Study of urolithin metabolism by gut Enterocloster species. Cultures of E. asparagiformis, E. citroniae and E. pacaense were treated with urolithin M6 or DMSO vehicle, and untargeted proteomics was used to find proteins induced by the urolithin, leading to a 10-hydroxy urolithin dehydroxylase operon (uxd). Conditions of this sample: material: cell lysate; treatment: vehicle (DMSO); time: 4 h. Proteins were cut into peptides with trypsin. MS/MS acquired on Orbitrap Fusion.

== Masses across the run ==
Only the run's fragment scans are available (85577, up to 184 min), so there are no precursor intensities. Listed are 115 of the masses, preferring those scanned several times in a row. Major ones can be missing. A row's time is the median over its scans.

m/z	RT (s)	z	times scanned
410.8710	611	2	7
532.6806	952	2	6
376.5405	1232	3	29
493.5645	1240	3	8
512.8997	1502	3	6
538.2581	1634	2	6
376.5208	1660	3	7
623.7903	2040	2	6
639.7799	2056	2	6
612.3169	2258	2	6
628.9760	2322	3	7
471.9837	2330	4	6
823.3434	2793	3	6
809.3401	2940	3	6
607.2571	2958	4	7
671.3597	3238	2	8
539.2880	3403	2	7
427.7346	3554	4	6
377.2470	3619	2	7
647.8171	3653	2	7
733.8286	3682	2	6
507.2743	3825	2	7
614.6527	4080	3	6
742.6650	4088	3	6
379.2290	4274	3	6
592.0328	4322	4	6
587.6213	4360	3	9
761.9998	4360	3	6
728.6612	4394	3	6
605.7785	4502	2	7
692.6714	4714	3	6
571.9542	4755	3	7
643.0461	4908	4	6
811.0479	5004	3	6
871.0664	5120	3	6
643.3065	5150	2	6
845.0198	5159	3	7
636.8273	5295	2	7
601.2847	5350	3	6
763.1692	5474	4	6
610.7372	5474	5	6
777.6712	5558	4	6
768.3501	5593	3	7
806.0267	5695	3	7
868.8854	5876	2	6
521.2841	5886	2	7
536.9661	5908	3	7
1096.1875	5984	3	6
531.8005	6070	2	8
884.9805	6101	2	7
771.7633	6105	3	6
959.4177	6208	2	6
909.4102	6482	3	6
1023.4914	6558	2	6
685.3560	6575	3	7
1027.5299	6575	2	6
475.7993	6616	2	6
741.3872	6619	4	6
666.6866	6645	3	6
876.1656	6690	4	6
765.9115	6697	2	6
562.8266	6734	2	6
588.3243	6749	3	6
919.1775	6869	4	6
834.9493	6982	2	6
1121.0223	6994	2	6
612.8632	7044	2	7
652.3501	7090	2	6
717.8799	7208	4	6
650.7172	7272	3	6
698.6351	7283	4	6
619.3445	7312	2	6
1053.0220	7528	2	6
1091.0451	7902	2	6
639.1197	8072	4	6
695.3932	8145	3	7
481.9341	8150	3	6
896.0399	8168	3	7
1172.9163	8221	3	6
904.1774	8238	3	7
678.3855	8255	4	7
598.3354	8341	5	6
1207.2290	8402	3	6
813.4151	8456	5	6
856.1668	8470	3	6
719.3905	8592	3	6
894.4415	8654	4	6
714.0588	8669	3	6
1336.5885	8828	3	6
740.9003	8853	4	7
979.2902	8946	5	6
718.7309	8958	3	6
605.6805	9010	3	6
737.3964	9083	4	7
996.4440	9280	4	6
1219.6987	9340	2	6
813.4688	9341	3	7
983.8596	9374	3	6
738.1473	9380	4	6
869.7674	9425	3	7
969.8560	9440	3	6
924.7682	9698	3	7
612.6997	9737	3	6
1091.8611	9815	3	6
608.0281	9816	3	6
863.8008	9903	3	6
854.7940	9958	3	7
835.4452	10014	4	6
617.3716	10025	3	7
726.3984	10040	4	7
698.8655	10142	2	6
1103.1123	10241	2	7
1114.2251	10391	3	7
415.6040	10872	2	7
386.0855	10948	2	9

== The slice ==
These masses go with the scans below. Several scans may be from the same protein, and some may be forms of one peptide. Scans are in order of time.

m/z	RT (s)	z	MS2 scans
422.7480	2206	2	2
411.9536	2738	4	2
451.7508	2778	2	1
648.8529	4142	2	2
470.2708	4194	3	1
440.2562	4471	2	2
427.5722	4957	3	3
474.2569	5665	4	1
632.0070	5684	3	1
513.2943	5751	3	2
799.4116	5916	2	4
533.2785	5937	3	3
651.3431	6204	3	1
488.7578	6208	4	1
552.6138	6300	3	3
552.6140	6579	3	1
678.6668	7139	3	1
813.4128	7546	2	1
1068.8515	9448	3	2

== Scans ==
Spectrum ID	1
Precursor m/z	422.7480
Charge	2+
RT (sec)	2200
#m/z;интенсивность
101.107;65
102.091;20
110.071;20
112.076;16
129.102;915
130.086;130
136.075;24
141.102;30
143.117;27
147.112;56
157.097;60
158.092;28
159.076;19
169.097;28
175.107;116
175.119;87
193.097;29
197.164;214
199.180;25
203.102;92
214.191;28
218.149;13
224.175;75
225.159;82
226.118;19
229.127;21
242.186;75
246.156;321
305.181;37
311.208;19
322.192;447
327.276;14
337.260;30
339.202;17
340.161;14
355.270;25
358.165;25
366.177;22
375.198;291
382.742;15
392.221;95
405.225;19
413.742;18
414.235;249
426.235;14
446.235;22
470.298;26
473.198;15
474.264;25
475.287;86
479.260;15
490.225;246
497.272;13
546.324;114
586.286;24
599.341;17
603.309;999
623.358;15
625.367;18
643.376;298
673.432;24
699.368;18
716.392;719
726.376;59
Assigned peaks: 175.119 (y1 +R); 246.156 (y2 +A); 375.198 (y3 +E); 490.225 (y4 +D); 603.309 (y5 +L); 716.392 (y6 +L); 242.186 (b2 +KL); 355.270 (b3 +L); 470.298 (b4 +D); 599.341 (b5 +E); 158.092 (y1-NH3); 229.127 (y2-NH3); 473.198 (y4-NH3); 586.286 (y5-NH3); 699.368 (y6-NH3); 224.175 (b2-H2O); 225.159 (b2-NH3); 337.260 (b3-H2O); 101.107 (a1); 214.191 (a2); 327.276 (a3); 413.742 (parent-H2O(2+)); 414.235 (parent-NH3(2+))
Ranked matches: {"KLLDEAR": 0.99}
Another precursor seems to contribute: TTPAGLSAK (2+, m/z 423.24): 147.112 (y1); 203.102 (b2); 218.149 (y2); 305.181 (y3); 475.287 (y5); 546.324 (y6); 643.376 (y7)

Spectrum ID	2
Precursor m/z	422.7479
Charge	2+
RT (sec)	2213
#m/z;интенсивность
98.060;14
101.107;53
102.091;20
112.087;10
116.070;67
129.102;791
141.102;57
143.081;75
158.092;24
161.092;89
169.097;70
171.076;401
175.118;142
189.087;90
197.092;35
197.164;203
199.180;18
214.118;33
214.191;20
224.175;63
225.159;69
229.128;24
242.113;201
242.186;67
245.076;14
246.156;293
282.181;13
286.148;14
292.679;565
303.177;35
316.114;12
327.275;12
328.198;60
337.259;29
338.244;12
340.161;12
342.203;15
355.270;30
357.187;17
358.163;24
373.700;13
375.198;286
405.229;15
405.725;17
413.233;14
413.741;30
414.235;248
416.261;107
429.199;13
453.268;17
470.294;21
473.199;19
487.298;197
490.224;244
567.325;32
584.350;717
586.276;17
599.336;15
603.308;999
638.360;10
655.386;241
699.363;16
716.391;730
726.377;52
Same precursor as scan 1 and at about the same time. Shared peaks include scan 1's b4, b5, y1, y2, y3, y4, y5 and y6.
Assigned peaks: 175.118 (y1 +R); 246.156 (y2 +A); 375.198 (y3 +E); 490.224 (y4 +D); 603.308 (y5 +L); 716.391 (y6 +L); 242.186 (b2 +KL); 355.270 (b3 +L); 470.294 (b4 +D); 599.336 (b5 +E); 158.092 (y1-NH3); 229.128 (y2-NH3); 357.187 (y3-H2O); 473.199 (y4-NH3); 586.276 (y5-NH3); 699.363 (y6-NH3); 224.175 (b2-H2O); 225.159 (b2-NH3); 337.259 (b3-H2O); 338.244 (b3-NH3); 453.268 (b4-NH3); 101.107 (a1); 214.191 (a2); 327.275 (a3); 413.741 (parent-H2O(2+)); 414.235 (parent-NH3(2+)); 245.076 (int DE); 316.114 (int DEA); 342.203 (int LLD); 429.199 (int LDEA); 112.087 (imm R-NH3)
Ranked matches: {"KLLDEAR": 0.99}
Another precursor seems to contribute: STAPALQR (2+, m/z 422.24): 189.087 (b2); 303.177 (y2); 416.261 (y3); 487.298 (y4); 584.350 (y5); 655.386 (y6)

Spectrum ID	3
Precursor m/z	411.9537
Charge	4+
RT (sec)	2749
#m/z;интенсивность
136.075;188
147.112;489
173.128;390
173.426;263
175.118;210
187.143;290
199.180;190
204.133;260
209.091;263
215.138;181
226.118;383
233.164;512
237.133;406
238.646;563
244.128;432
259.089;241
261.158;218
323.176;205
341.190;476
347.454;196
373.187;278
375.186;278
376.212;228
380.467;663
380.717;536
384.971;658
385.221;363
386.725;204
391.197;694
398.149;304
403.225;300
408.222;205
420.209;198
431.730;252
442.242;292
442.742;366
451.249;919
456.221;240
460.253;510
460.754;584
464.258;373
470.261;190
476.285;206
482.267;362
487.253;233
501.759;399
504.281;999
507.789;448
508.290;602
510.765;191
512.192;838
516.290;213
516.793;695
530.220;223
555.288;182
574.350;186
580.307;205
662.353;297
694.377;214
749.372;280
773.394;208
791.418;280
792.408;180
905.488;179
Assigned peaks: 147.112 (y1 +K); 204.133 (y2 +G); 341.190 (y3 +H); 456.221 (y4 +D); 555.288 (y5 +V); 749.372 (y7 +GH); 375.186 (y7(2+)); 431.730 (y8(2+) +I); 510.765 (y10(2+) +GT); 237.133 (b2 +VH); 398.149 (b3 +C[+58.0055]); 512.192 (b4 +N); 501.759 (y10-H2O(2+))
Ranked matches: {"VHC[+58.0055]NIGTIGHVDHGK": 0.90}

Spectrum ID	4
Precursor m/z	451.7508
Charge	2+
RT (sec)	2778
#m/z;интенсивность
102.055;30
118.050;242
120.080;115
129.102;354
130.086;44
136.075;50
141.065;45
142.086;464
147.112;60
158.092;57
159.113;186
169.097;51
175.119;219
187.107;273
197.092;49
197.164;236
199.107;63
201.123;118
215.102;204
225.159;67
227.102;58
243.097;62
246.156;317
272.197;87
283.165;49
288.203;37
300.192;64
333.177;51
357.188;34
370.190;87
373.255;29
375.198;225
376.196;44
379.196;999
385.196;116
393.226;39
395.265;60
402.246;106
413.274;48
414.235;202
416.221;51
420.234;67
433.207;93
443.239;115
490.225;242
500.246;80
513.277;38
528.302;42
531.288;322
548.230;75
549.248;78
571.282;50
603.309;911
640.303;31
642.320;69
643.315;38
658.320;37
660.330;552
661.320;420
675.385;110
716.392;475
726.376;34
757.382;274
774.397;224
Compared with scan 1, the neutral mass is about 58.01 Da heavier. Recurring here: scan 1's y1, y2, y3, y4, y5 and y6. Shifted by that mass: scan 1's b2 to 300.192, b3 to 413.274, b4 to 528.302.
Assigned peaks: 175.119 (y1 +R); 246.156 (y2 +A); 375.198 (y3 +E); 490.225 (y4 +D); 603.309 (y5 +L); 716.392 (y6 +L); 300.192 (b2 +K[+58.0055]L); 413.274 (b3 +L); 528.302 (b4 +D); 158.092 (y1-NH3); 357.188 (y3-H2O); 283.165 (b2-NH3); 395.265 (b3-H2O); 159.113 (a1); 272.197 (a2); 443.239 (parent-NH3(2+)); 102.055 (imm E)
Ranked matches: {"K[+58.0055]LLDEAR": 0.75, "another sequence or form": 0.25}

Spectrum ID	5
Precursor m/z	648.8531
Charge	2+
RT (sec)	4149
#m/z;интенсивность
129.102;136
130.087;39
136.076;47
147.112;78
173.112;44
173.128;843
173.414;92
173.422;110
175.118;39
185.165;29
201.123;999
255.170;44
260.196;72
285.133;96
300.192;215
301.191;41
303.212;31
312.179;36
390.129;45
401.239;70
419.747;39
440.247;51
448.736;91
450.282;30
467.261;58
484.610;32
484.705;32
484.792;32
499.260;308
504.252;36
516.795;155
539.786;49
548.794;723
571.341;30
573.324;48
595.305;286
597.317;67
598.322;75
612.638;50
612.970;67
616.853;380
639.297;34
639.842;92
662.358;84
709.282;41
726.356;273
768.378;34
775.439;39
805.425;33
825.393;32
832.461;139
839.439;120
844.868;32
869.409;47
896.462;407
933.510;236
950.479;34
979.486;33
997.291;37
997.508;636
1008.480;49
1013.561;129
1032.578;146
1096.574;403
Assigned peaks: 147.112 (y1 +K); 303.212 (y2 +R); 450.282 (y3 +F); 597.317 (y4 +M[+15.9949]); 726.356 (y5 +E); 839.439 (y6 +I); 896.462 (y7 +G); 448.736 (y7(2+)); 997.508 (y8 +T); 499.260 (y8(2+)); 1096.574 (y9 +V); 548.794 (y9(2+)); 598.322 (y10(2+) +V); 201.123 (b2 +TV); 300.192 (b3 +V); 401.239 (b4 +T); 571.341 (b6 +GI); 129.102 (y1-H2O); 130.087 (y1-NH3); 662.358 (y5-CH4SO); 775.439 (y6-CH4SO); 832.461 (y7-CH4SO); 933.510 (y8-CH4SO); 979.486 (y8-H2O); 467.261 (y8-CH4SO(2+)); 1032.578 (y9-CH4SO); 516.795 (y9-CH4SO(2+)); 539.786 (y9-H2O(2+)); 440.247 (b5-H2O); 173.128 (a2); 616.853 (parent-CH4SO(2+)); 639.842 (parent-H2O(2+))
Ranked matches: {"TVVTGIEM[+15.9949]FRK": 0.99}

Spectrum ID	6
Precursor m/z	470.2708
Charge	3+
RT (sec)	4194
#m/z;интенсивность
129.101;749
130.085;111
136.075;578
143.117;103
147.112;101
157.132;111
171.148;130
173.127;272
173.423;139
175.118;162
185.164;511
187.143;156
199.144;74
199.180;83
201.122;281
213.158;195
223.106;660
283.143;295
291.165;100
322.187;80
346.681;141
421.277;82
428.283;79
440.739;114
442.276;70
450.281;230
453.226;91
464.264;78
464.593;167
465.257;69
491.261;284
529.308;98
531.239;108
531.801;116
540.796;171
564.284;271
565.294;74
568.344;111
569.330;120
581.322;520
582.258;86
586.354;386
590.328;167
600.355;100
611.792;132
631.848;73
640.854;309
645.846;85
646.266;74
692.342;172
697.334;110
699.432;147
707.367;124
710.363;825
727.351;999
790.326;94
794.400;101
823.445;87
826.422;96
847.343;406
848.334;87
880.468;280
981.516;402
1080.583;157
Assigned peaks: 147.112 (y1 +K); 450.281 (y3 +FR); 581.322 (y4 +M); 291.165 (y4(2+)); 710.363 (y5 +E); 823.445 (y6 +I); 880.468 (y7 +G); 440.739 (y7(2+)); 981.516 (y8 +T); 491.261 (y8(2+)); 1080.583 (y9 +V); 540.796 (y9(2+)); 590.328 (y10(2+) +V); 640.854 (y11(2+) +T); 428.283 (b4); 586.354 (b6 +TG); 699.432 (b7 +I); 631.848 (b11(2+)); 129.101 (y1-H2O); 130.085 (y1-NH3); 346.681 (y5-H2O(2+)); 568.344 (b6-H2O); 569.330 (b6-NH3); 464.264 (parent-H2O(3+)); 464.593 (parent-NH3(3+)); 171.148 (int VV-CO); 173.127 (int TV-CO); 199.144 (int VV); 201.122 (int TV)
Ranked matches: {"KTVVTGIEMFRK": 0.99}

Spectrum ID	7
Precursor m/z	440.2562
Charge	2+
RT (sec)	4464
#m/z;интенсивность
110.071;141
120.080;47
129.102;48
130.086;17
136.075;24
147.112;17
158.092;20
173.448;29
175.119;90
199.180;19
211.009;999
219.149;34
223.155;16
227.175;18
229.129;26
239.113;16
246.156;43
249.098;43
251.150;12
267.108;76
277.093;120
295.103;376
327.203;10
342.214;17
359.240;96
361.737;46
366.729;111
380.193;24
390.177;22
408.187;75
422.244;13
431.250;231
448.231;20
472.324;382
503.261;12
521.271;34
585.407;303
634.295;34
Assigned peaks: 175.119 (y1 +R); 246.156 (y2 +A); 359.240 (y3 +L); 472.324 (y4 +L); 585.407 (y5 +I); 361.737 (y6(2+) +H); 295.103 (b2 +[+27.9949]-EH); 408.187 (b3 +I); 521.271 (b4 +L); 158.092 (y1-NH3); 229.129 (y2-NH3); 342.214 (y3-NH3); 277.093 (b2-H2O); 390.177 (b3-H2O); 503.261 (b4-H2O); 267.108 (a2); 380.193 (a3); 431.250 (parent-H2O(2+)); 199.180 (int IL-CO); 223.155 (int HI-CO); 227.175 (int IL); 251.150 (int HI); 110.071 (imm H)
Ranked matches: {"[+27.9949]-EHILLAR": 0.85, "another sequence or form": 0.15}

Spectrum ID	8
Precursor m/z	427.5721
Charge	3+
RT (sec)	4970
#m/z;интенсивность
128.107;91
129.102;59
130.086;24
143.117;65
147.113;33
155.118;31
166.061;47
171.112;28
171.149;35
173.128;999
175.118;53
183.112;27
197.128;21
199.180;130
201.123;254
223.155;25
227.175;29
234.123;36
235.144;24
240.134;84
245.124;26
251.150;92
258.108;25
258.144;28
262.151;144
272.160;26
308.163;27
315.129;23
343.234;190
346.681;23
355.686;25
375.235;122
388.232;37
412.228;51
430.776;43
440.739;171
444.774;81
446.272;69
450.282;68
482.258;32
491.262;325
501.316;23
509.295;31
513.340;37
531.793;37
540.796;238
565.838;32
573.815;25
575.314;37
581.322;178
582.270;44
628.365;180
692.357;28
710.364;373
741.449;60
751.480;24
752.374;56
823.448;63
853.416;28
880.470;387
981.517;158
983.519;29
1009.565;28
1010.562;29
Against scan 5, the neutral mass is about 16.00 Da lighter. Shared peaks include that scan's b2, y1 and y3. Shifted by that mass, divided by the ion's charge: scan 5's y4 to 581.322, y5 to 710.364, y6 to 823.448, y7 to 880.470, y7(2+) to 440.739.
Assigned peaks: 147.113 (y1 +K); 450.282 (y3 +FR); 581.322 (y4 +M); 710.364 (y5 +E); 355.686 (y5(2+)); 823.448 (y6 +I); 412.228 (y6(2+)); 880.470 (y7 +G); 440.739 (y7(2+)); 981.517 (y8 +T); 491.262 (y8(2+)); 540.796 (y9(2+) +V); 201.123 (b2 +TV); 129.102 (y1-H2O); 130.086 (y1-NH3); 692.357 (y5-H2O); 346.681 (y5-H2O(2+)); 482.258 (y8-H2O(2+)); 531.793 (y9-H2O(2+)); 183.112 (b2-H2O); 173.128 (a2); 143.117 (int GI-CO); 171.112 (int GI); 240.134 (int VTG-H2O); 258.144 (int VTG); 272.160 (int TGI)
Ranked matches: {"TVVTGIEMFRK": 0.99}
Another precursor seems to contribute: LLDGIPVK (2+, m/z 427.77): 227.175 (b2); 343.234 (y3); 513.340 (y5); 628.365 (y6); 741.449 (y7)

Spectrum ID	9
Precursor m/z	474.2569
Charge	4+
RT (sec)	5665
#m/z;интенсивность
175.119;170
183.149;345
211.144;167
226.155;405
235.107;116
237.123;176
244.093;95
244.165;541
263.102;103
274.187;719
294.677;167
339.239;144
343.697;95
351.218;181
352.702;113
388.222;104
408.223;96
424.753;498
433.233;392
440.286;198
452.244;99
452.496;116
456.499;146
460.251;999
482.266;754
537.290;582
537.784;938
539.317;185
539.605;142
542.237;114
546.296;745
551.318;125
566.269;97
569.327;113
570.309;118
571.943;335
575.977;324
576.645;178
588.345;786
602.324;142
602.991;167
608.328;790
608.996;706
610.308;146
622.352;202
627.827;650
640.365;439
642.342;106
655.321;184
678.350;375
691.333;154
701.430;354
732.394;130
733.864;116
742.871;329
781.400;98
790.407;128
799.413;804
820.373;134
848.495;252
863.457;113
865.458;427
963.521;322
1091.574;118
Assigned peaks: 175.119 (y1 +R); 274.187 (y2 +V); 460.251 (y4 +GE); 588.345 (y5 +K); 294.677 (y5(2+)); 701.430 (y6 +L); 351.218 (y6(2+)); 848.495 (y7 +F); 424.753 (y7(2+)); 963.521 (y8 +D); 482.266 (y8(2+)); 1091.574 (y9 +Q); 546.296 (y9(2+)); 627.827 (y10(2+) +Y); 678.350 (y11(2+) +T); 742.871 (y12(2+) +E); 799.413 (y13(2+) +L); 863.457 (y14(2+) +K); 575.977 (y14(3+)); 608.328 (y15(3+) +P); 456.499 (y15(4+)); 539.317 (b5); 640.365 (b6 +T); 537.290 (y9-H2O(2+)); 537.784 (y9-NH3(2+)); 733.864 (y12-H2O(2+)); 790.407 (y13-H2O(2+)); 622.352 (b6-H2O); 226.155 (int PK); 235.107 (int DF-CO); 244.093 (int QD); 263.102 (int DF); 339.239 (int PKL); 569.327 (int PKLET); 732.394 (int PKLETY)
Ranked matches: {"APKLETYQDFLKGEVR": 0.99}

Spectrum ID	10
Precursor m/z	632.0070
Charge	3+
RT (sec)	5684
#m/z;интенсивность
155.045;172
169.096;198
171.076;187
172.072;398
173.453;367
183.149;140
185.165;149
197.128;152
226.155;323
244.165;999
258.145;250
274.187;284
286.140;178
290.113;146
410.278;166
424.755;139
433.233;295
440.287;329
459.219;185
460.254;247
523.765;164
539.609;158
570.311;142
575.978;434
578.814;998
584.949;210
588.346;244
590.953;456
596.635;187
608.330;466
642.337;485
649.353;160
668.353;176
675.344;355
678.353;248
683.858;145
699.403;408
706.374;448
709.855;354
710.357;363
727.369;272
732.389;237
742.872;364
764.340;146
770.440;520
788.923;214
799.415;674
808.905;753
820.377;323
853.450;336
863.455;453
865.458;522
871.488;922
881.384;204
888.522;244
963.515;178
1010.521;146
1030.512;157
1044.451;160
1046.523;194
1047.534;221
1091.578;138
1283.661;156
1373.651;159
Same neutral mass as scan 9, in a different charge state and at about the same time. Shared peaks include that scan's y8, y9, y11(2+), y12(2+), y13(2+), y14(2+), y14(3+) and y15(3+).
Assigned peaks: 274.187 (y2 +VR); 460.254 (y4 +GE); 588.346 (y5 +K); 424.755 (y7(2+) +FL); 963.515 (y8 +D); 1091.578 (y9 +Q); 678.353 (y11(2+) +TY); 742.872 (y12(2+) +E); 799.415 (y13(2+) +L); 863.455 (y14(2+) +K); 575.978 (y14(3+)); 608.330 (y15(3+) +P); 169.096 (b2 +AP); 410.278 (b4 +KL); 1046.523 (b9); 523.765 (b9(2+)); 197.128 (b4-NH3(2+)); 1047.534 (b9 isotope)
Ranked matches: {"APKLETYQDFLKGEVR": 0.99}

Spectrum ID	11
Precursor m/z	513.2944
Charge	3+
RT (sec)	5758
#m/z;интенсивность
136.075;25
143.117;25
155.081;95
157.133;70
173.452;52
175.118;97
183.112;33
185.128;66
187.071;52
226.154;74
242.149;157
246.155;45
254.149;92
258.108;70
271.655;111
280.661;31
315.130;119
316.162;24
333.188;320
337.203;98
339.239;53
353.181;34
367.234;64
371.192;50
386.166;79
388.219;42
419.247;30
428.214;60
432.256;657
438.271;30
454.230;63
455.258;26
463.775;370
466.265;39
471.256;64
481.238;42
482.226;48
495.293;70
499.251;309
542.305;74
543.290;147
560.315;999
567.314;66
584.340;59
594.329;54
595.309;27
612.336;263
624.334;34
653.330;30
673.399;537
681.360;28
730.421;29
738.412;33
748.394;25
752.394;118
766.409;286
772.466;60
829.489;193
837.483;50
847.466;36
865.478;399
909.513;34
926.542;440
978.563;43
Assigned peaks: 175.118 (y1 +R); 246.155 (y2 +A); 333.188 (y3 +S); 432.256 (y4 +V); 560.315 (y5 +Q); 280.661 (y5(2+)); 673.399 (y6 +I); 337.203 (y6(2+)); 772.466 (y7 +V); 829.489 (y8 +G); 926.542 (y9 +P); 463.775 (y9(2+)); 584.340 (y11(2+) +QL); 185.128 (b2 +IA); 242.149 (b3 +G); 371.192 (b4 +E); 499.251 (b5 +Q); 612.336 (b6 +L); 766.409 (b8 +PG); 865.478 (b9 +V); 978.563 (b10 +I); 316.162 (y3-NH3); 542.305 (y5-H2O); 543.290 (y5-NH3); 271.655 (y5-H2O(2+)); 909.513 (y9-NH3); 455.258 (y9-NH3(2+)); 353.181 (b4-H2O); 481.238 (b5-H2O); 482.226 (b5-NH3); 594.329 (b6-H2O); 595.309 (b6-NH3); 748.394 (b8-H2O); 847.466 (b9-H2O); 157.133 (a2); 471.256 (a5); 738.412 (a8); 837.483 (a9); 155.081 (int PG); 187.071 (int GE); 254.149 (int PGV); 258.108 (int EQ); 315.130 (int GEQ); 367.234 (int LPGV); 386.166 (int AGEQ); 428.214 (int GEQL); 495.293 (int PGVIQ)
Ranked matches: {"IAGEQLPGVIQVSAR": 0.99}

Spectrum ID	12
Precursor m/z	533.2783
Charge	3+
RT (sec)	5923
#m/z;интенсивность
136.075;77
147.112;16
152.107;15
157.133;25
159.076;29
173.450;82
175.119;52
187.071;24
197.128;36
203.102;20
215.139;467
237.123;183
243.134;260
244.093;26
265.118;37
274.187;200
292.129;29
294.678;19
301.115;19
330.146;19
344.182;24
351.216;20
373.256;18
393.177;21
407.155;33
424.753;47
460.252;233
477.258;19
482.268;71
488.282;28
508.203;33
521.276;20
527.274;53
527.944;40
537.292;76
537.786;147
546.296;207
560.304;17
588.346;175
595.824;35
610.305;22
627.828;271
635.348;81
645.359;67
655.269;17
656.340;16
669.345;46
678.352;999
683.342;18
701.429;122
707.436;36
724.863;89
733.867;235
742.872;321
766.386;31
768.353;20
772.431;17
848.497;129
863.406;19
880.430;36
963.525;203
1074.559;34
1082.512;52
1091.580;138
Against scan 9, this peptide measures about 296.19 Da lighter. Recurring here: scan 9's y7(2+), y8, y8(2+), y9, y9(2+), y10(2+), y11(2+) and y12(2+). Shifted by that mass: scan 9's b5 to 243.134 (b2 here), b6 to 344.182 (b3 here).
Assigned peaks: 175.119 (y1 +R); 274.187 (y2 +V); 460.252 (y4 +GE); 588.346 (y5 +K); 294.678 (y5(2+)); 701.429 (y6 +L); 351.216 (y6(2+)); 848.497 (y7 +F); 424.753 (y7(2+)); 963.525 (y8 +D); 482.268 (y8(2+)); 1091.580 (y9 +Q); 546.296 (y9(2+)); 627.828 (y10(2+) +Y); 678.352 (y11(2+) +T); 742.872 (y12(2+) +E); 243.134 (b2 +LE); 344.182 (b3 +T); 1074.559 (y9-NH3); 537.292 (y9-H2O(2+)); 537.786 (y9-NH3(2+)); 669.345 (y11-H2O(2+)); 733.867 (y12-H2O(2+)); 215.139 (a2); 527.274 (parent-H2O(3+)); 159.076 (int GE-CO); 187.071 (int GE); 237.123 (int TY-CO); 244.093 (int QD); 265.118 (int TY); 292.129 (int YQ); 393.177 (int TYQ); 407.155 (int YQD); 508.203 (int TYQD); 136.075 (imm Y)
Ranked matches: {"LETYQDFLKGEVR": 0.99}

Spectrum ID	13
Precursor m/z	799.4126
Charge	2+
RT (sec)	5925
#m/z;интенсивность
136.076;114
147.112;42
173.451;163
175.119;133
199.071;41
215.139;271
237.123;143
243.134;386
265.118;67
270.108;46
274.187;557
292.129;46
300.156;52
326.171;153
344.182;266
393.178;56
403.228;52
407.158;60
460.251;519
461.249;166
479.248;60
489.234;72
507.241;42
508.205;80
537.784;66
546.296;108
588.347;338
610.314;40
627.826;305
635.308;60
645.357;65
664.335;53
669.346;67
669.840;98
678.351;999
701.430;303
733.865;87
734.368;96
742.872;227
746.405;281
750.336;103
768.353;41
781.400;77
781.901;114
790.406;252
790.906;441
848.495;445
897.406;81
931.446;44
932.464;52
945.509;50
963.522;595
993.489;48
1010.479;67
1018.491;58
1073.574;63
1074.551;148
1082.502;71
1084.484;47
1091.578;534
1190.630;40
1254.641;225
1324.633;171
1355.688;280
The same neutral mass as scan 12, in a different charge state and at about the same time. Shared peaks include that scan's y6, y7, y8, y9, y9(2+), y10(2+), y11(2+) and y12(2+).
Assigned peaks: 175.119 (y1 +R); 274.187 (y2 +V); 403.228 (y3 +E); 460.251 (y4 +G); 588.347 (y5 +K); 701.430 (y6 +L); 848.495 (y7 +F); 963.522 (y8 +D); 1091.578 (y9 +Q); 546.296 (y9(2+)); 1254.641 (y10 +Y); 627.826 (y10(2+)); 1355.688 (y11 +T); 678.351 (y11(2+)); 742.872 (y12(2+) +E); 243.134 (b2 +LE); 344.182 (b3 +T); 507.241 (b4 +Y); 635.308 (b5 +Q); 750.336 (b6 +D); 897.406 (b7 +F); 1010.479 (b8 +L); 1324.633 (b11 +KGE); 945.509 (y8-H2O); 1073.574 (y9-H2O); 1074.551 (y9-NH3); 537.784 (y9-NH3(2+)); 669.346 (y11-H2O(2+)); 669.840 (y11-NH3(2+)); 733.865 (y12-H2O(2+)); 734.368 (y12-NH3(2+)); 326.171 (b3-H2O); 489.234 (b4-H2O); 215.139 (a2); 479.248 (a4); 790.406 (parent-H2O(2+)); 790.906 (parent-NH3(2+)); 237.123 (int TY-CO); 265.118 (int TY); 292.129 (int YQ); 393.178 (int TYQ); 407.158 (int YQD); 508.205 (int TYQD); 136.076 (imm Y)
Ranked matches: {"LETYQDFLKGEVR": 0.99}

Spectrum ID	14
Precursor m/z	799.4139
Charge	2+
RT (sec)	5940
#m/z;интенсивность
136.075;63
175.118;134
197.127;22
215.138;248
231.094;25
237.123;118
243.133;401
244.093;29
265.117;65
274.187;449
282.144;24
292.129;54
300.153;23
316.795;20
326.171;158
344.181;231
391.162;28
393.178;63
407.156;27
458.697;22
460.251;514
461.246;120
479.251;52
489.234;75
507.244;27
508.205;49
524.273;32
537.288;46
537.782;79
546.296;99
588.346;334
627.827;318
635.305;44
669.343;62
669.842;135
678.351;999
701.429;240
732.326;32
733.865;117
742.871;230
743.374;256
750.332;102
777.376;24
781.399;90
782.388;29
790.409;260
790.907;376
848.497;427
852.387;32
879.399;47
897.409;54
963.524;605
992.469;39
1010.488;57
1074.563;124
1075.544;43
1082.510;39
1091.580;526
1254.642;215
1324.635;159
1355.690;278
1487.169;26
The same neutral mass as scan 12, in a different charge state and at about the same time. The peaks in common include scan 12's y6, y7, y8, y9, y9(2+), y10(2+), y11(2+) and y12(2+).
Assigned peaks: 175.118 (y1 +R); 274.187 (y2 +V); 460.251 (y4 +GE); 588.346 (y5 +K); 701.429 (y6 +L); 848.497 (y7 +F); 963.524 (y8 +D); 1091.580 (y9 +Q); 546.296 (y9(2+)); 1254.642 (y10 +Y); 627.827 (y10(2+)); 1355.690 (y11 +T); 678.351 (y11(2+)); 742.871 (y12(2+) +E); 243.133 (b2 +LE); 344.181 (b3 +T); 507.244 (b4 +Y); 635.305 (b5 +Q); 750.332 (b6 +D); 1010.488 (b8 +FL); 1324.635 (b11 +KGE); 1074.563 (y9-NH3); 537.288 (y9-H2O(2+)); 537.782 (y9-NH3(2+)); 669.343 (y11-H2O(2+)); 669.842 (y11-NH3(2+)); 733.865 (y12-H2O(2+)); 326.171 (b3-H2O); 489.234 (b4-H2O); 732.326 (b6-H2O); 992.469 (b8-H2O); 215.138 (a2); 479.251 (a4); 790.409 (parent-H2O(2+)); 790.907 (parent-NH3(2+)); 237.123 (int TY-CO); 244.093 (int QD); 265.117 (int TY); 292.129 (int YQ); 391.162 (int QDF); 393.178 (int TYQ); 407.156 (int YQD); 508.205 (int TYQD); 136.075 (imm Y); 743.374 (y12(2+) isotope)
Ranked matches: {"LETYQDFLKGEVR": 0.99}

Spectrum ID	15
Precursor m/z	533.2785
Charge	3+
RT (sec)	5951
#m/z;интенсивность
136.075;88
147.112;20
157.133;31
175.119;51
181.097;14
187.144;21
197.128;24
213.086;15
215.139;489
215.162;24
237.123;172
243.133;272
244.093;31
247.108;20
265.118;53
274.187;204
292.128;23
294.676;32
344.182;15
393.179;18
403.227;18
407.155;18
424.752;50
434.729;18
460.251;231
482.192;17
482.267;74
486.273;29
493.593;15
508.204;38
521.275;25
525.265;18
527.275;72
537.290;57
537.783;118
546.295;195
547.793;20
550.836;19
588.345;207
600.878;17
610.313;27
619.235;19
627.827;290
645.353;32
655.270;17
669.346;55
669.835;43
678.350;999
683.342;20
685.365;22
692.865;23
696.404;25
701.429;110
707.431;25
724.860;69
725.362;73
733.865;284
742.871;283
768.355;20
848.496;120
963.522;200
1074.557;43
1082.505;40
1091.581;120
The same neutral mass as scan 14, in a different charge state and at about the same time. Shared peaks include that scan's y6, y7, y8, y9, y9(2+), y10(2+), y11(2+) and y12(2+).
Assigned peaks: 175.119 (y1 +R); 274.187 (y2 +V); 403.227 (y3 +E); 460.251 (y4 +G); 588.345 (y5 +K); 294.676 (y5(2+)); 701.429 (y6 +L); 848.496 (y7 +F); 424.752 (y7(2+)); 963.522 (y8 +D); 482.267 (y8(2+)); 1091.581 (y9 +Q); 546.295 (y9(2+)); 627.827 (y10(2+) +Y); 678.350 (y11(2+) +T); 742.871 (y12(2+) +E); 243.133 (b2 +LE); 344.182 (b3 +T); 1074.557 (y9-NH3); 537.290 (y9-H2O(2+)); 537.783 (y9-NH3(2+)); 669.346 (y11-H2O(2+)); 669.835 (y11-NH3(2+)); 733.865 (y12-H2O(2+)); 215.139 (a2); 527.275 (parent-H2O(3+)); 237.123 (int TY-CO); 244.093 (int QD); 247.108 (int TY-H2O); 265.118 (int TY); 292.128 (int YQ); 393.179 (int TYQ); 407.155 (int YQD); 508.204 (int TYQD); 136.075 (imm Y)
Ranked matches: {"LETYQDFLKGEVR": 0.99}

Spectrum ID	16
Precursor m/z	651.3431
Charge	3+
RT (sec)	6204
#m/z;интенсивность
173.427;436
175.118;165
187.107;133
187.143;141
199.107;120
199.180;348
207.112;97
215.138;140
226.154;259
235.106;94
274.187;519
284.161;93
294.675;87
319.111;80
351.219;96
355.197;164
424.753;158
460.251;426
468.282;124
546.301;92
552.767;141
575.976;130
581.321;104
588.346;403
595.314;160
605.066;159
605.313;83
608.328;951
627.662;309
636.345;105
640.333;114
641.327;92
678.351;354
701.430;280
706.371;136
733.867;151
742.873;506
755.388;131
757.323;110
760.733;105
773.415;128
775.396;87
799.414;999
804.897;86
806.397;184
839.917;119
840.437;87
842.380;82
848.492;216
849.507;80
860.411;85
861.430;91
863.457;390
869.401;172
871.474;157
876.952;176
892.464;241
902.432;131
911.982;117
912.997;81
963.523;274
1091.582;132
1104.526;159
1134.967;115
Relative to scan 10, the neutral mass is about 58.01 Da heavier. Shared peaks include scan 10's y4, y5, y7(2+), y8, y9, y11(2+), y12(2+) and y13(2+). Moved by the same mass, divided by the ion's charge: scan 10's b4 to 468.282, b9 to 1104.526, b9(2+) to 552.767, y14(2+) to 892.464, y14(3+) to 595.314.
Assigned peaks: 175.118 (y1 +R); 274.187 (y2 +V); 460.251 (y4 +GE); 588.346 (y5 +K); 294.675 (y5(2+)); 701.430 (y6 +L); 351.219 (y6(2+)); 848.492 (y7 +F); 424.753 (y7(2+)); 963.523 (y8 +D); 1091.582 (y9 +Q); 546.301 (y9(2+)); 678.351 (y11(2+) +TY); 742.873 (y12(2+) +E); 799.414 (y13(2+) +L); 892.464 (y14(2+) +K[+58.0055]); 595.314 (y14(3+)); 627.662 (y15(3+) +P); 355.197 (b3 +APK[+58.0055]); 468.282 (b4 +L); 861.430 (b7 +ETY); 1104.526 (b9 +QD); 552.767 (b9(2+)); 775.396 (b13(2+)); 839.917 (b14(2+) +E); 733.867 (y12-H2O(2+)); 284.161 (int PK[+58.0055])
Ranked matches: {"APK[+58.0055]LETYQDFLKGEVR": 0.70, "another sequence or form": 0.30}

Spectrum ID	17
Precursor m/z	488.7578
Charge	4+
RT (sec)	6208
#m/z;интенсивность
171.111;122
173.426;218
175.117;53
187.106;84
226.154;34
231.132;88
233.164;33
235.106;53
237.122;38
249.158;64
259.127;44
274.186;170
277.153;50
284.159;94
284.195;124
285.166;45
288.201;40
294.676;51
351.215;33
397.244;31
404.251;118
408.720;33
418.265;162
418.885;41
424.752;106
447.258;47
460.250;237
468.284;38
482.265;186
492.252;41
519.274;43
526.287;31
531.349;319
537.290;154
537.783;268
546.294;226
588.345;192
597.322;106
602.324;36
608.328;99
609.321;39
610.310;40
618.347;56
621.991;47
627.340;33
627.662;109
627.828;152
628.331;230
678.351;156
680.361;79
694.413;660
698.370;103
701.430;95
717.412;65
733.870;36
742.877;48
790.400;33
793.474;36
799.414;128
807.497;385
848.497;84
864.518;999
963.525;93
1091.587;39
Relative to scan 10, the neutral mass is about 58.00 Da heavier. Shared peaks include scan 10's y4, y5, y7(2+), y8, y9, y11(2+), y12(2+) and y13(2+). Shifted by that mass, divided by the ion's charge: that scan's b4 to 468.284, y15(3+) to 627.662.
Assigned peaks: 175.117 (y1 +R); 274.186 (y2 +V); 460.250 (y4 +GE); 588.345 (y5 +K); 294.676 (y5(2+)); 701.430 (y6 +L); 351.215 (y6(2+)); 848.497 (y7 +F); 424.752 (y7(2+)); 963.525 (y8 +D); 482.265 (y8(2+)); 1091.587 (y9 +Q); 546.294 (y9(2+)); 627.828 (y10(2+) +Y); 418.885 (y10(3+)); 678.351 (y11(2+) +T); 742.877 (y12(2+) +E); 799.414 (y13(2+) +L); 627.662 (y15(3+) +PK[+58.0055]); 468.284 (b4); 597.322 (b5 +E); 698.370 (b6 +T); 537.290 (y9-H2O(2+)); 537.783 (y9-NH3(2+)); 733.870 (y12-H2O(2+)); 790.400 (y13-H2O(2+)); 680.361 (b6-H2O); 397.244 (int PK[+58.0055]L); 526.287 (int PK[+58.0055]LE); 628.331 (y10(2+) isotope)
Ranked matches: {"APK[+58.0055]LETYQDFLKGEVR": 0.70, "another sequence or form": 0.30}

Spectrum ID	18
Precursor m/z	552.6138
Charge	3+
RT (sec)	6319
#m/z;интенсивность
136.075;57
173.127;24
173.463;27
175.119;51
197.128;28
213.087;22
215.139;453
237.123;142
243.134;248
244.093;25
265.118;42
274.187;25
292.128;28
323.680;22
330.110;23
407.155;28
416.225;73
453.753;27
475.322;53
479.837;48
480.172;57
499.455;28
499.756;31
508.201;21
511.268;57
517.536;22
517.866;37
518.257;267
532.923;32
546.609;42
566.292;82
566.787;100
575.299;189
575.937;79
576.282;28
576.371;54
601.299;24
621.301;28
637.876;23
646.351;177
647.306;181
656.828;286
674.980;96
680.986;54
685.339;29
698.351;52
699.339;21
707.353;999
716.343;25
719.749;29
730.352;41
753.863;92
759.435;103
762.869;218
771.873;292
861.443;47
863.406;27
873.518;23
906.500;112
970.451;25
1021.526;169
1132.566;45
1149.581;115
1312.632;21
Assigned peaks: none
Ranked matches: unknown

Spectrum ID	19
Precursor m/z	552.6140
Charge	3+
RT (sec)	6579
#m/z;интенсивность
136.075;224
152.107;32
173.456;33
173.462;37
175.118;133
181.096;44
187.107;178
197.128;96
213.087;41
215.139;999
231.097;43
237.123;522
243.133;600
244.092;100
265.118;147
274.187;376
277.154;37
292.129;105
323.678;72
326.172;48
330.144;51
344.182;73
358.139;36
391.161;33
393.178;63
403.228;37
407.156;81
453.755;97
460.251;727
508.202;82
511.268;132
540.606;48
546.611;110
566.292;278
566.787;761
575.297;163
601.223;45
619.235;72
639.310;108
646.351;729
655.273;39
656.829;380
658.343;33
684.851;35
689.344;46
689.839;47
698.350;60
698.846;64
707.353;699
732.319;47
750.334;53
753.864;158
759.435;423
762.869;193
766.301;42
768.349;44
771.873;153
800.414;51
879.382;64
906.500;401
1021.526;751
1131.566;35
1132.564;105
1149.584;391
Compared with scan 15, the neutral mass is about 58.01 Da heavier. Shared peaks include scan 15's b2, b3, y1, y2, y3 and y4. Moved by the same mass, divided by the ion's charge: that scan's y5 to 646.351, y5(2+) to 323.678, y6 to 759.435, y7 to 906.500, y7(2+) to 453.755.
Assigned peaks: 175.118 (y1 +R); 274.187 (y2 +V); 403.228 (y3 +E); 460.251 (y4 +G); 646.351 (y5 +K[+58.0055]); 323.678 (y5(2+)); 759.435 (y6 +L); 906.500 (y7 +F); 453.755 (y7(2+)); 1021.526 (y8 +D); 511.268 (y8(2+)); 1149.584 (y9 +Q); 575.297 (y9(2+)); 656.829 (y10(2+) +Y); 707.353 (y11(2+) +T); 771.873 (y12(2+) +E); 243.133 (b2 +LE); 344.182 (b3 +T); 750.334 (b6 +YQD); 1132.564 (y9-NH3); 566.292 (y9-H2O(2+)); 566.787 (y9-NH3(2+)); 698.350 (y11-H2O(2+)); 698.846 (y11-NH3(2+)); 762.869 (y12-H2O(2+)); 326.172 (b3-H2O); 732.319 (b6-H2O); 879.382 (b7-H2O); 215.139 (a2); 546.611 (parent-H2O(3+)); 213.087 (int ET-H2O); 231.097 (int ET); 237.123 (int TY-CO); 244.092 (int QD); 265.118 (int TY); 292.129 (int YQ); 391.161 (int QDF); 393.178 (int TYQ); 407.156 (int YQD); 508.202 (int TYQD); 136.075 (imm Y)
Ranked matches: {"LETYQDFLK[+58.0055]GEVR": 0.75, "another sequence or form": 0.25}

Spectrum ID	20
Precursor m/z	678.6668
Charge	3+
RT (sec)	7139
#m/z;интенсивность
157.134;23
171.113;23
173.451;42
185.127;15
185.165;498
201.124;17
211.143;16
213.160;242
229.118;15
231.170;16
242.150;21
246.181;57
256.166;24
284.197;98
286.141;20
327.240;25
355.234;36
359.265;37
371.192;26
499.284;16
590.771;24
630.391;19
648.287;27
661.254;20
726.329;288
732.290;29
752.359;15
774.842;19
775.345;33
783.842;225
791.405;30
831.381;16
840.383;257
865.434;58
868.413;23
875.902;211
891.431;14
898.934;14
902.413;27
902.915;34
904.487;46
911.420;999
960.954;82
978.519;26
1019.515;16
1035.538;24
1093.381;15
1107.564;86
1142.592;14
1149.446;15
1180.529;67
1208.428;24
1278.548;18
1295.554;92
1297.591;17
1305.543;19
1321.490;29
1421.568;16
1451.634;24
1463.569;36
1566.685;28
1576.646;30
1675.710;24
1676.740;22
Assigned peaks: 246.181 (y2 +VK); 359.265 (y3 +I); 630.391 (y5 +RD); 791.405 (y6 +C[+58.0055]); 904.487 (y7 +I); 1019.515 (y8 +D); 1180.529 (y9 +C[+58.0055]); 590.771 (y9(2+)); 1295.554 (y10 +D); 648.287 (y10(2+)); 1451.634 (y12 +GV); 726.329 (y12(2+)); 1566.685 (y13 +D); 783.842 (y13(2+)); 840.383 (y14(2+) +L); 875.902 (y15(2+) +A); 911.420 (y16(2+) +A); 960.954 (y17(2+) +V); 213.160 (b2 +LV); 284.197 (b3 +A); 355.234 (b4 +A); 1675.710 (b15); 1278.548 (y10-NH3); 774.842 (y13-H2O(2+)); 831.381 (y14-H2O(2+)); 902.413 (y16-H2O(2+)); 902.915 (y16-NH3(2+)); 185.165 (a2); 327.240 (a4); 157.134 (int AL-CO); 171.113 (int VA); 185.127 (int AL); 201.124 (int LD-CO); 229.118 (int LD); 242.150 (int VAA); 256.166 (int AAL); 286.141 (int LDG); 371.192 (int AALD); 775.345 (y13-H2O(2+) isotope)
Ranked matches: {"LVAALDGVDC[+58.0055]DIC[+58.0055]RDIVK": 0.90}

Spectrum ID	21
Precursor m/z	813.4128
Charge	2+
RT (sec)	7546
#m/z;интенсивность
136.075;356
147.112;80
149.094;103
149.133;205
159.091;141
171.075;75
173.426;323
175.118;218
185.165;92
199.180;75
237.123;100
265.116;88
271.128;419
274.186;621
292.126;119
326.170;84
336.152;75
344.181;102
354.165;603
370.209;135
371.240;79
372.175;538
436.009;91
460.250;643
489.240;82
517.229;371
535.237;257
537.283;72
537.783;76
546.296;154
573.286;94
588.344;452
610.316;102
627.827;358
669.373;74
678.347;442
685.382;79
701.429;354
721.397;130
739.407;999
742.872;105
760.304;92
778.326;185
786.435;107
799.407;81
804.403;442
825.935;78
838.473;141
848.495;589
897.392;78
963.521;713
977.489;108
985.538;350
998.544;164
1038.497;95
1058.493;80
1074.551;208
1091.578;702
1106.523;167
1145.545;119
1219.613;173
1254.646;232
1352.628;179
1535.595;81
Relative to scan 15, this peptide measures about 28.00 Da heavier. The peaks in common include that scan's y6, y7, y8, y9, y9(2+), y10(2+), y11(2+) and y12(2+). Shifted by that mass: that scan's b2 to 271.128, b3 to 372.175.
Assigned peaks: 175.118 (y1 +R); 274.186 (y2 +V); 460.250 (y4 +GE); 588.344 (y5 +K); 701.429 (y6 +L); 848.495 (y7 +F); 963.521 (y8 +D); 1091.578 (y9 +Q); 546.296 (y9(2+)); 1254.646 (y10 +Y); 627.827 (y10(2+)); 678.347 (y11(2+) +T); 742.872 (y12(2+) +E); 271.128 (b2 +[+27.9949]-LE); 372.175 (b3 +T); 535.237 (b4 +Y); 778.326 (b6 +QD); 1352.628 (b11); 1074.551 (y9-NH3); 537.283 (y9-H2O(2+)); 537.783 (y9-NH3(2+)); 354.165 (b3-H2O); 517.229 (b4-H2O); 760.304 (b6-H2O); 344.181 (a3); 804.403 (parent-H2O(2+)); 237.123 (int TY-CO); 265.116 (int TY); 292.126 (int YQ); 136.075 (imm Y)
Ranked matches: {"[+27.9949]-LETYQDFLKGEVR": 0.90}

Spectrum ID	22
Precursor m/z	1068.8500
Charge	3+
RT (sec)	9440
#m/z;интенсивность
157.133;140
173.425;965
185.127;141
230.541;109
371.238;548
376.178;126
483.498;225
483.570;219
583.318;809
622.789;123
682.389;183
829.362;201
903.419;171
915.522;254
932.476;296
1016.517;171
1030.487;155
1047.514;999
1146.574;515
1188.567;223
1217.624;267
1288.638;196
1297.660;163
Assigned peaks: 371.238 (y3 +PVR); 583.318 (y5 +PD); 682.389 (y6 +V); 932.476 (y8 +SY); 1047.514 (y9 +D); 1146.574 (y10 +V); 1217.624 (y11 +A); 1288.638 (y12 +A); 185.127 (b2 +AL); 829.362 (b8); 1030.487 (y9-NH3); 157.133 (a2)
Ranked matches: {"ALEDPSSEWGDKVLELM[+15.9949]AAVDSYVPDPVR": 0.90}

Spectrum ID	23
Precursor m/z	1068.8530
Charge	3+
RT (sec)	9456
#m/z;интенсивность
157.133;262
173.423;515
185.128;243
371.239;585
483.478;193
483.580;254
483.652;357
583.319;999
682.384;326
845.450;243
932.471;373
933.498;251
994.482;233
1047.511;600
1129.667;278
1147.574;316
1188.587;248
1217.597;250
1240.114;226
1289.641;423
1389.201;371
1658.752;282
Same precursor as scan 22 and at about the same time. Shared peaks include scan 22's b2, y3, y5, y6, y8, y9 and y11.
Assigned peaks: 371.239 (y3 +PVR); 583.319 (y5 +PD); 682.384 (y6 +V); 845.450 (y7 +Y); 932.471 (y8 +S); 1047.511 (y9 +D); 1217.597 (y11 +AV); 1188.587 (y21(2+)); 185.128 (b2 +AL); 994.482 (b18(2+)); 157.133 (a2)
Ranked matches: {"ALEDPSSEWGDKVLELM[+15.9949]AAVDSYVPDPVR": 0.90}

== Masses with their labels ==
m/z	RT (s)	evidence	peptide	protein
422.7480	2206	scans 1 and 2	KLLDEAR	tuf
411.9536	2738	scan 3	VHC[+58.0055]NIGTIGHVDHGK	tuf
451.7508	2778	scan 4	K[+58.0055]LLDEAR (uncertain)	tuf, if the peptide is right
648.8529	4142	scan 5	TVVTGIEM[+15.9949]FRK	tuf
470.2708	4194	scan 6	KTVVTGIEMFRK	tuf
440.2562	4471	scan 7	[+27.9949]-EHILLAR	tuf
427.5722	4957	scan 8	TVVTGIEMFRK	tuf
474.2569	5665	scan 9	APKLETYQDFLKGEVR	a variant or close relative of nifJ
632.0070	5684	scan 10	APKLETYQDFLKGEVR	a variant or close relative of nifJ
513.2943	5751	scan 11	IAGEQLPGVIQVSAR	nifJ
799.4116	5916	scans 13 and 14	LETYQDFLKGEVR	a variant or close relative of nifJ
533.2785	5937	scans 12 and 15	LETYQDFLKGEVR	a variant or close relative of nifJ
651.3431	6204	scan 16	APK[+58.0055]LETYQDFLKGEVR (uncertain)	a variant or close relative of nifJ, if the peptide is right
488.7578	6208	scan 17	APK[+58.0055]LETYQDFLKGEVR (uncertain)	a variant or close relative of nifJ, if the peptide is right
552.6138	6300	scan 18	not assigned	-
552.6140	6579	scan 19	LETYQDFLK[+58.0055]GEVR (uncertain)	a variant or close relative of nifJ, if the peptide is right
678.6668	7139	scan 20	LVAALDGVDC[+58.0055]DIC[+58.0055]RDIVK	a variant or close relative of nifJ
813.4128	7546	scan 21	[+27.9949]-LETYQDFLKGEVR	a variant or close relative of nifJ
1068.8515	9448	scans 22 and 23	ALEDPSSEWGDKVLELM[+15.9949]AAVDSYVPDPVR	tuf

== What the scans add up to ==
- Scans 1, 2, 3, 5, 6, 7, 8, 22 and 23: 6 peptides of Elongation factor Tu (tuf, C0D872, [Clostridium] asparagiforme). These scans cover residues 11-25, 119-125, 179-207 and 256-273 of its 397 residues. Scan 4 may belong here too.
- Scans 9, 10, 11, 12, 13, 14, 15, 20 and 21: 4 peptides of Pyruvate:ferredoxin oxidoreductase (nifJ, A0A3E2VL12, Enterocloster citroniae) or of its close relatives. Scans 16, 17 and 19 may belong here too.